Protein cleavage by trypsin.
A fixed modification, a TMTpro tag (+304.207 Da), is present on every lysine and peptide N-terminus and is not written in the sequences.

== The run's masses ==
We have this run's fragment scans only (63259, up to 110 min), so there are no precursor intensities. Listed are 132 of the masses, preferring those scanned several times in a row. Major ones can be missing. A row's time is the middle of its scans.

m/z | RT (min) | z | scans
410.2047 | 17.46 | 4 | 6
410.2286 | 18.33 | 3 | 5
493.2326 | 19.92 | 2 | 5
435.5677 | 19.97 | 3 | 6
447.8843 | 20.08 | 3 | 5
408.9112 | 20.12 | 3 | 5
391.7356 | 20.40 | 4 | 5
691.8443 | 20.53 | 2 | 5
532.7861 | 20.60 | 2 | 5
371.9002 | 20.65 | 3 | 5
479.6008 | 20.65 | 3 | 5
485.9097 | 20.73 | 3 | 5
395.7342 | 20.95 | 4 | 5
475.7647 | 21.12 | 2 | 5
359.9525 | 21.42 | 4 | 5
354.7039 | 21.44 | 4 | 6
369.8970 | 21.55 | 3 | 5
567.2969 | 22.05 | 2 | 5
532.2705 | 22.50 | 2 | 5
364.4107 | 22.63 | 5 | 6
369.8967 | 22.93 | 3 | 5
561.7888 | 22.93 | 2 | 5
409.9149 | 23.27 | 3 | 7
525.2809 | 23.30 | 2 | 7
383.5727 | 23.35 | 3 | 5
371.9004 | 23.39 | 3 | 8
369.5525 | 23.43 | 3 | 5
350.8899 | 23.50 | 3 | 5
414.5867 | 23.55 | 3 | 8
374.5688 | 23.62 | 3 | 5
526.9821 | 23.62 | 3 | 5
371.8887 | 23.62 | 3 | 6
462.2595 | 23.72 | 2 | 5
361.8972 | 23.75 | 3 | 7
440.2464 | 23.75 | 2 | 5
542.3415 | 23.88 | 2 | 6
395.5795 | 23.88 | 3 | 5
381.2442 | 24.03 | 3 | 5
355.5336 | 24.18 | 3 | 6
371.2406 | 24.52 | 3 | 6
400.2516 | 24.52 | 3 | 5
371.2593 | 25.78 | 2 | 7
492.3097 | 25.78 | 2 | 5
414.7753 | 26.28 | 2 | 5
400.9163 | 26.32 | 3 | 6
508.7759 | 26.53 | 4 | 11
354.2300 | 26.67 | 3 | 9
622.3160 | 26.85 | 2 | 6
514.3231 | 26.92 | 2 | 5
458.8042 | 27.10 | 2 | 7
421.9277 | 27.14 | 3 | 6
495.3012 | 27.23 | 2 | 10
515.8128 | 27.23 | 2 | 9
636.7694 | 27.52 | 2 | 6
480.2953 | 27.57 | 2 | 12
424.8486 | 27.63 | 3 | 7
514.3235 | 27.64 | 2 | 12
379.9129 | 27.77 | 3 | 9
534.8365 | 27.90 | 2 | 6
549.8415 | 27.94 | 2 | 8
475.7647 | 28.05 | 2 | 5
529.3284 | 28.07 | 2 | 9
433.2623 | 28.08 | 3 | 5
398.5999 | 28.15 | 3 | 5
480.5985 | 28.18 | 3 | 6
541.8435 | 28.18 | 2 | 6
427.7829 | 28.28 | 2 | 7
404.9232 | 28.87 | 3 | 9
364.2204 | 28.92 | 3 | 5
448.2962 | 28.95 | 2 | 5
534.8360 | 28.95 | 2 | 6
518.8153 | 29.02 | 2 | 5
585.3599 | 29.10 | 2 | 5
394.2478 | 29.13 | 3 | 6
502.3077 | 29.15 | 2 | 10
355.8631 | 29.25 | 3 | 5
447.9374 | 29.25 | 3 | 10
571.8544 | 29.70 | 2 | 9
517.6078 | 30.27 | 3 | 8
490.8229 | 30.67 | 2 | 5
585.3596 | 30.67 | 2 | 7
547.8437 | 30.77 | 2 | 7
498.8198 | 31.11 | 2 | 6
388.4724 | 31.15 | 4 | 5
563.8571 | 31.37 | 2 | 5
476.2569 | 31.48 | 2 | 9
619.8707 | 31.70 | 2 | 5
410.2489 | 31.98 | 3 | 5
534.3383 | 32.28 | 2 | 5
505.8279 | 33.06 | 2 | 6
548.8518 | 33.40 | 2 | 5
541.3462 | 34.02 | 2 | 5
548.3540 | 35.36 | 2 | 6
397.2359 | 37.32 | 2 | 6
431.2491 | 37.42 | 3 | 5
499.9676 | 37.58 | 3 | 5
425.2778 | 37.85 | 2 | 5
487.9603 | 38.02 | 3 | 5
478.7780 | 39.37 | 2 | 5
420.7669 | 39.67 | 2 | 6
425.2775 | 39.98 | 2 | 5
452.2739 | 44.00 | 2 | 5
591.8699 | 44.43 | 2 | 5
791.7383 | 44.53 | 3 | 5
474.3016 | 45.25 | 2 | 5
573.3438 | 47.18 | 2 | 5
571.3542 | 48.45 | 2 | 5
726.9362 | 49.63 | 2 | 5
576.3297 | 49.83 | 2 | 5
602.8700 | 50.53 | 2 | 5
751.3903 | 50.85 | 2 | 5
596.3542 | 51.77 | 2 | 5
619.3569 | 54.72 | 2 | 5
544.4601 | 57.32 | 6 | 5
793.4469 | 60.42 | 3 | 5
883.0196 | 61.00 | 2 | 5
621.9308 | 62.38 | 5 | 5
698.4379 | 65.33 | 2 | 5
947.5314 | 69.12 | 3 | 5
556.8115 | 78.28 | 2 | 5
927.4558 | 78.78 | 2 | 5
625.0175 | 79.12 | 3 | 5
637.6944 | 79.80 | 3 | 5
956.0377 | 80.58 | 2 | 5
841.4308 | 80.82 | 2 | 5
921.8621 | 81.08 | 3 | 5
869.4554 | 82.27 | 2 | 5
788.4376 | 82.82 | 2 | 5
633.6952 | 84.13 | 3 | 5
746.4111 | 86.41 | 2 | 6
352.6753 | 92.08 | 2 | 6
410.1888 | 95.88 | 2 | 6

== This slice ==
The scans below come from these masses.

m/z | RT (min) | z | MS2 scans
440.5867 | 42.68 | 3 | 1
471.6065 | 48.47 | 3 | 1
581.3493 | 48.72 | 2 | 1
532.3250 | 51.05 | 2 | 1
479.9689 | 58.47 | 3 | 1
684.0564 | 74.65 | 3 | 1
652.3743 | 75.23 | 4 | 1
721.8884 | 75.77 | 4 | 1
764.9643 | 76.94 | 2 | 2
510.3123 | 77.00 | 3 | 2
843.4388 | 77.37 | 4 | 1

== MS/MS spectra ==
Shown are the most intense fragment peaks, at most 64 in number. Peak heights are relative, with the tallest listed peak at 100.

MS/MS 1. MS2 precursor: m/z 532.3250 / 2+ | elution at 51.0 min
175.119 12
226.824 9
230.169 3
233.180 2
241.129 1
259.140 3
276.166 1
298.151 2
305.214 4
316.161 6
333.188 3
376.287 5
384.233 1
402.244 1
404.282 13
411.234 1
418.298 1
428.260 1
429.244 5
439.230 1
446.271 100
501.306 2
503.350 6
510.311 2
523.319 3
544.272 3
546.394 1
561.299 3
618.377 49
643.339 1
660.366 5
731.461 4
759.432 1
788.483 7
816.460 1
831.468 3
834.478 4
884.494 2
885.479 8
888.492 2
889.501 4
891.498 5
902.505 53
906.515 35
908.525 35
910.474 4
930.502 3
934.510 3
Peptide: VVDIGTR
How sure: 0.99
Labelled peaks:
* 446.271 = y4
* 618.377 = b3
* 404.282 = b1
* 175.119 = y1
* 788.483 = b5
* 316.161 = y3-NH3
* 503.350 = b2
* 376.287 = a1
* 429.244 = y4-NH3
* 660.366 = y6
* 305.214 = intact tag
* 731.461 = b4
* 333.188 = y3
* 259.140 = y2-NH3
* 561.299 = y5
* 523.319 = prec-H2O++
* 544.272 = y5-NH3
* 276.166 = y2
* 643.339 = y6-NH3
* 428.260 = y4-H2O

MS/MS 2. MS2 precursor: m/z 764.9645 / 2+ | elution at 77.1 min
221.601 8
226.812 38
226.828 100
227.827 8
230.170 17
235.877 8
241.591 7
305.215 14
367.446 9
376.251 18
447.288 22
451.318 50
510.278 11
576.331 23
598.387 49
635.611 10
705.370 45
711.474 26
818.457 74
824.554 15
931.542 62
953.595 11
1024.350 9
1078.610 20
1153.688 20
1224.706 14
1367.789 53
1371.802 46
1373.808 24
Peptide: AAEELIFK
How sure: 0.99
Labelled peaks:
* 818.457 = b5
* 931.542 = b6
* 451.318 = y1
* 598.387 = y2
* 705.370 = b4
* 711.474 = y3
* 576.331 = b3
* 447.288 = b2
* 1078.610 = b7
* 376.251 = b1
* 824.554 = y4
* 305.215 = intact tag
* 953.595 = y5

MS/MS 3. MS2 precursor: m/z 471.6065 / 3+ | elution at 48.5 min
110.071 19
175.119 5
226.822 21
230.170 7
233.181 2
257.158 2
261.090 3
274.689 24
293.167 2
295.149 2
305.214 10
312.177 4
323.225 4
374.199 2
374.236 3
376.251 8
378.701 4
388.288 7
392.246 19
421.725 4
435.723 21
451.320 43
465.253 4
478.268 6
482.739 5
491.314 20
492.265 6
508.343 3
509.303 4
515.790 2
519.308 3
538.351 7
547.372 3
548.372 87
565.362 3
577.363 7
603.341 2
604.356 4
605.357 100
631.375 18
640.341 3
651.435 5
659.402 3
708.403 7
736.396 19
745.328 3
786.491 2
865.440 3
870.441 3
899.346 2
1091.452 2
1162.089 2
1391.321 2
Peptide: SVNMEPK
How sure: 0.99
Labelled peaks:
* 605.357 = b3
* 548.372 = y2
* 451.320 = y1
* 274.689 = y2++
* 491.314 = b2
* 736.396 = b4
* 392.246 = b1
* 305.214 = intact tag
* 577.363 = a3
* 708.403 = a4
* 865.440 = b5
* 659.402 = y3-H2O
* 261.090 = ME internal

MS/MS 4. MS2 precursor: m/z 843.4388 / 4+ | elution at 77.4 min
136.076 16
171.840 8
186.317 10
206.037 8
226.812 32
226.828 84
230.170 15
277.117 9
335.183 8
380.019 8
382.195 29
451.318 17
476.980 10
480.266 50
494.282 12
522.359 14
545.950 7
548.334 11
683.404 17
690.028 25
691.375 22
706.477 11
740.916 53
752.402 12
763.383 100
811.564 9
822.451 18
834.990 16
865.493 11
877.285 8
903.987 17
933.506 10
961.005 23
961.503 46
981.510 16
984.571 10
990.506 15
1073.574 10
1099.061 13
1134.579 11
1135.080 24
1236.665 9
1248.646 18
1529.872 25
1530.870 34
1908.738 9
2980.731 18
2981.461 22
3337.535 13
Peptide: TGPMIEKDYYNFEALNIPADHPAR
How sure: 0.99
Labelled peaks:
* 763.383 = y7
* 740.916 = b8++
* 480.266 = y4
* 961.503 = b11++ 13C
* 382.195 = y7++
* 1135.080 = b14++ 13C
* 961.005 = b11++
* 691.375 = b4
* 822.451 = b9++
* 903.987 = b10++
* 683.404 = b7++
* 136.076 = immonium Y
* 990.506 = y9
* 1099.061 = b13++
* 1134.579 = b14++
* 933.506 = b6

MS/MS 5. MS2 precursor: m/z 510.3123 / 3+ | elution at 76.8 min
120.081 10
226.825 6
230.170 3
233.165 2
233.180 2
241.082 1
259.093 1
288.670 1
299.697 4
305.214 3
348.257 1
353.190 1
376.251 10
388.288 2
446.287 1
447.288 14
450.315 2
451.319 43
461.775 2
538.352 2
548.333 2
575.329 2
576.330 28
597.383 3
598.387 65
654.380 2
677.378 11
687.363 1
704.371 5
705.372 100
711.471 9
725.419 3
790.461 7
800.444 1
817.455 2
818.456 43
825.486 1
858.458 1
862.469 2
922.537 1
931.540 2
Same neutral mass as scan 2, in a different charge state and at about the same time. Shared peaks include that scan's b2, b3, b4, b5, b6, y1, y2 and y3.
Peptide: AAEELIFK
How sure: 0.99
Labelled peaks:
* 705.372 = b4
* 598.387 = y2
* 451.319 = y1
* 818.456 = b5
* 576.330 = b3
* 447.288 = b2
* 677.378 = a4
* 120.081 = immonium F
* 376.251 = b1
* 711.471 = y3
* 790.461 = a5
* 299.697 = y2++
* 305.214 = intact tag
* 548.333 = a3
* 931.540 = b6
* 241.082 = EE-H2O internal
* 800.444 = b5-H2O
* 348.257 = a1
* 687.363 = b4-H2O
* 259.093 = EE internal

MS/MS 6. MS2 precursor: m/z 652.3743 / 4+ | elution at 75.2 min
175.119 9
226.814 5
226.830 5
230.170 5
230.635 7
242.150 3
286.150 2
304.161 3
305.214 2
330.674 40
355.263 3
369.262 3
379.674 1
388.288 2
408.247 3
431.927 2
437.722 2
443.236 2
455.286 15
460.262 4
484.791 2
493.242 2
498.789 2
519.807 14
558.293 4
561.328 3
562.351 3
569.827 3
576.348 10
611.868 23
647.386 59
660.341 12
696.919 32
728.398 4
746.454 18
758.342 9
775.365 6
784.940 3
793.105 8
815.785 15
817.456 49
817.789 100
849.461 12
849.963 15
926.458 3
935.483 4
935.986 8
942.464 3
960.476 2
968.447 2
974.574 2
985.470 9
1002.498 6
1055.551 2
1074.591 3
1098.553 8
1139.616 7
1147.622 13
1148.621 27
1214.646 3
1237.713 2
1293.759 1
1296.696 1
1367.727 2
Peptide: KGDEIAAVVLQVDAERER
How sure: 0.99
Labelled peaks:
* 647.386 = b7++
* 330.674 = y5++
* 696.919 = b8++
* 611.868 = b6++
* 746.454 = b9++
* 849.963 = y15++ 13C
* 455.286 = b3++
* 519.807 = b4++
* 660.341 = y5
* 849.461 = y15++
* 576.348 = b5++
* 175.119 = y1
* 985.470 = y8-NH3
* 758.342 = y6-NH3
* 1098.553 = y9-NH3
* 935.986 = y17++ 13C
* 230.635 = y3++
* 775.365 = y6
* 1002.498 = y8
* 935.483 = y17++
* 728.398 = y13++
* 460.262 = y3
* 558.293 = y9++
* 369.262 = b1++
* 1214.646 = y10
* 784.940 = y14++
* 304.161 = y2
* 242.150 = LQ internal
* 305.214 = intact tag
* 493.242 = y8-NH3++
* 1367.727 = y12-NH3
* 286.150 = y2-H2O
* 443.236 = y3-NH3
* 437.722 = y7++
* 379.674 = y6-NH3++
* 1296.696 = y11-NH3
* 1293.759 = b7

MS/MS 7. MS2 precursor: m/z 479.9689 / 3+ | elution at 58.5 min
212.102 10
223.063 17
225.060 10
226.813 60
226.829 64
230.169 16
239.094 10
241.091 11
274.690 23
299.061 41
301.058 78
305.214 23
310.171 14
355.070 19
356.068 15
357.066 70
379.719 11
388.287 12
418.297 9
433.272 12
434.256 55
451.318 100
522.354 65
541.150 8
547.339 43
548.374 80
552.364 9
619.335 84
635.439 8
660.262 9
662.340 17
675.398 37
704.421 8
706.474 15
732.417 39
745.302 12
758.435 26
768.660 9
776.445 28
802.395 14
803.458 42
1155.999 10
Peptide: EQGLALAK
How sure: 0.99
Labelled peaks:
* 451.318 = y1
* 619.335 = b3
* 522.354 = y2
* 434.256 = b1
* 803.458 = b5
* 732.417 = b4
* 305.214 = intact tag
* 706.474 = y4
* 704.421 = a4
* 635.439 = y3

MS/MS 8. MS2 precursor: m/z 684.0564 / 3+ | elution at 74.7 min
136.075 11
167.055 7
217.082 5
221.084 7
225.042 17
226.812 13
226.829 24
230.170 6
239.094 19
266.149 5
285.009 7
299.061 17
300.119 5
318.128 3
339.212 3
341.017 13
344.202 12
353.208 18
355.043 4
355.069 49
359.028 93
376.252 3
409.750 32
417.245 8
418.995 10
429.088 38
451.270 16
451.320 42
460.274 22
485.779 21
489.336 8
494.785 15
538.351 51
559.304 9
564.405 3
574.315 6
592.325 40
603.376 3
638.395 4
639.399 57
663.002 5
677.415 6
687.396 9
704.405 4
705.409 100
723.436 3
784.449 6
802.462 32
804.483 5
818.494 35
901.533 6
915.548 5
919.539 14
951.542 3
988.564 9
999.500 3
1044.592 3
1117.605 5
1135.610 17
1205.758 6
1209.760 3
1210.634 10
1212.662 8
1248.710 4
Peptide: GETILTSELYTSK
How sure: 0.99
Labelled peaks:
* 705.409 = b4
* 639.399 = y3
* 538.351 = y2
* 451.320 = y1
* 592.325 = b3
* 818.494 = b5
* 802.462 = y4
* 1135.610 = b8
* 919.539 = b6
* 136.075 = immonium Y
* 988.564 = b7-H2O
* 687.396 = b4-H2O
* 784.449 = y4-H2O
* 901.533 = b6-H2O
* 574.315 = b3-H2O
* 677.415 = a4
* 1117.605 = b8-H2O
* 300.119 = TSE-H2O internal
* 217.082 = SE internal
* 915.548 = y5
* 1248.710 = b9
* 318.128 = TSE internal
* 1044.592 = y6

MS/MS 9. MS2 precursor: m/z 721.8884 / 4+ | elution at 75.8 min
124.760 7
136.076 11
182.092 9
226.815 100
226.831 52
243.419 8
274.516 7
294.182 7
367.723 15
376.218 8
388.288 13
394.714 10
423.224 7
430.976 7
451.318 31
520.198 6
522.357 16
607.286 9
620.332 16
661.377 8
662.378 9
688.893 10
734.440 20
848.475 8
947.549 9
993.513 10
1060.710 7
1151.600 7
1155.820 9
Peptide: GSNGPAGEGYYVAPTLVVNPDAK
How sure: 0.90
Labelled peaks:
* 451.318 = y1
* 734.440 = y4
* 620.332 = b4
* 522.357 = y2
* 367.723 = y4++
* 136.076 = immonium Y
* 947.549 = y6
* 848.475 = y5

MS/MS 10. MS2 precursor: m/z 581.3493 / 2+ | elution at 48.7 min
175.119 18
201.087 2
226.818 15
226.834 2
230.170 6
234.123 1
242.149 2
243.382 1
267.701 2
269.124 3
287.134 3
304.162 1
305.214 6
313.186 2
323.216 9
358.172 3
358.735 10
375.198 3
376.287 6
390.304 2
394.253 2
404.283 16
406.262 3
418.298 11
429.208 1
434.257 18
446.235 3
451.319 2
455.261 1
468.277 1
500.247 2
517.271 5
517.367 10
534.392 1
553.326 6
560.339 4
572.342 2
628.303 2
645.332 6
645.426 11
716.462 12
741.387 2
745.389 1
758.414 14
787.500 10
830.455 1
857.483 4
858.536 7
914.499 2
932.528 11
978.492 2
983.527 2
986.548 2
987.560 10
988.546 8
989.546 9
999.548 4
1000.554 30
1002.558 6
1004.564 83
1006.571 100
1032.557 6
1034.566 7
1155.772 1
Peptide: VLQAAAER
How sure: 0.99
Labelled peaks:
* 175.119 = y1
* 404.283 = b1
* 758.414 = y7
* 716.462 = b4
* 645.426 = b3
* 517.367 = b2
* 787.500 = b5
* 858.536 = b6
* 645.332 = y6
* 376.287 = a1
* 305.214 = intact tag
* 517.271 = y5
* 375.198 = y3
* 287.134 = y2-NH3
* 358.172 = y3-NH3
* 446.235 = y4
* 313.186 = LQA internal
* 572.342 = prec-H2O++
* 500.247 = y5-NH3
* 741.387 = y7-NH3
* 628.303 = y6-NH3
* 429.208 = y4-NH3
* 304.162 = y2

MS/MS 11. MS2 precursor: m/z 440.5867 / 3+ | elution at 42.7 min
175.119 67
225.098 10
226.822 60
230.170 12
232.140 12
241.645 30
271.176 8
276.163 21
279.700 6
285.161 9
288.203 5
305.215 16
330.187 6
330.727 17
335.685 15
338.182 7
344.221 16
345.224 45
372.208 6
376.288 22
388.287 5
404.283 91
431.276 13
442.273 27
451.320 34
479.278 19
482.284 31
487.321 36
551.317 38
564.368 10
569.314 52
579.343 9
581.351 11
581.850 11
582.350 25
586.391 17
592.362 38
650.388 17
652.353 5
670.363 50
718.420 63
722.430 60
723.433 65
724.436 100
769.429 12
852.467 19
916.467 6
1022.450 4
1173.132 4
Peptide: VM[Oxidation]VTSHLGR
How sure: 0.99
Labelled peaks:
* 404.283 = b1
* 175.119 = y1
* 569.314 = y5
* 670.363 = y6
* 345.224 = y3
* 551.317 = b2
* 487.321 = b2-CH4SO
* 482.284 = y4
* 241.645 = y4++
* 376.288 = a1
* 852.467 = y8-CH4SO
* 586.391 = b3-CH4SO
* 650.388 = b3
* 305.215 = intact tag
* 335.685 = y6++
* 232.140 = y2
* 769.429 = y7
* 285.161 = y5++
* 338.182 = SHL internal
* 916.467 = y8
* 652.353 = y6-H2O

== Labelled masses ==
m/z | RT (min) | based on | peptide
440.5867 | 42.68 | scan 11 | VM[Oxidation]VTSHLGR
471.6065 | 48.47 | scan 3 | SVNMEPK
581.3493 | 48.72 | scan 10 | VLQAAAER
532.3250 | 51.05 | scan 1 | VVDIGTR
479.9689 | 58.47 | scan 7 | EQGLALAK
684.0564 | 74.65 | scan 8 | GETILTSELYTSK
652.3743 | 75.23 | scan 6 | KGDEIAAVVLQVDAERER
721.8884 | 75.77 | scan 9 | GSNGPAGEGYYVAPTLVVNPDAK
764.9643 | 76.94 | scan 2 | AAEELIFK
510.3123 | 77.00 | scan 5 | AAEELIFK
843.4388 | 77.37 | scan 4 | TGPMIEKDYYNFEALNIPADHPAR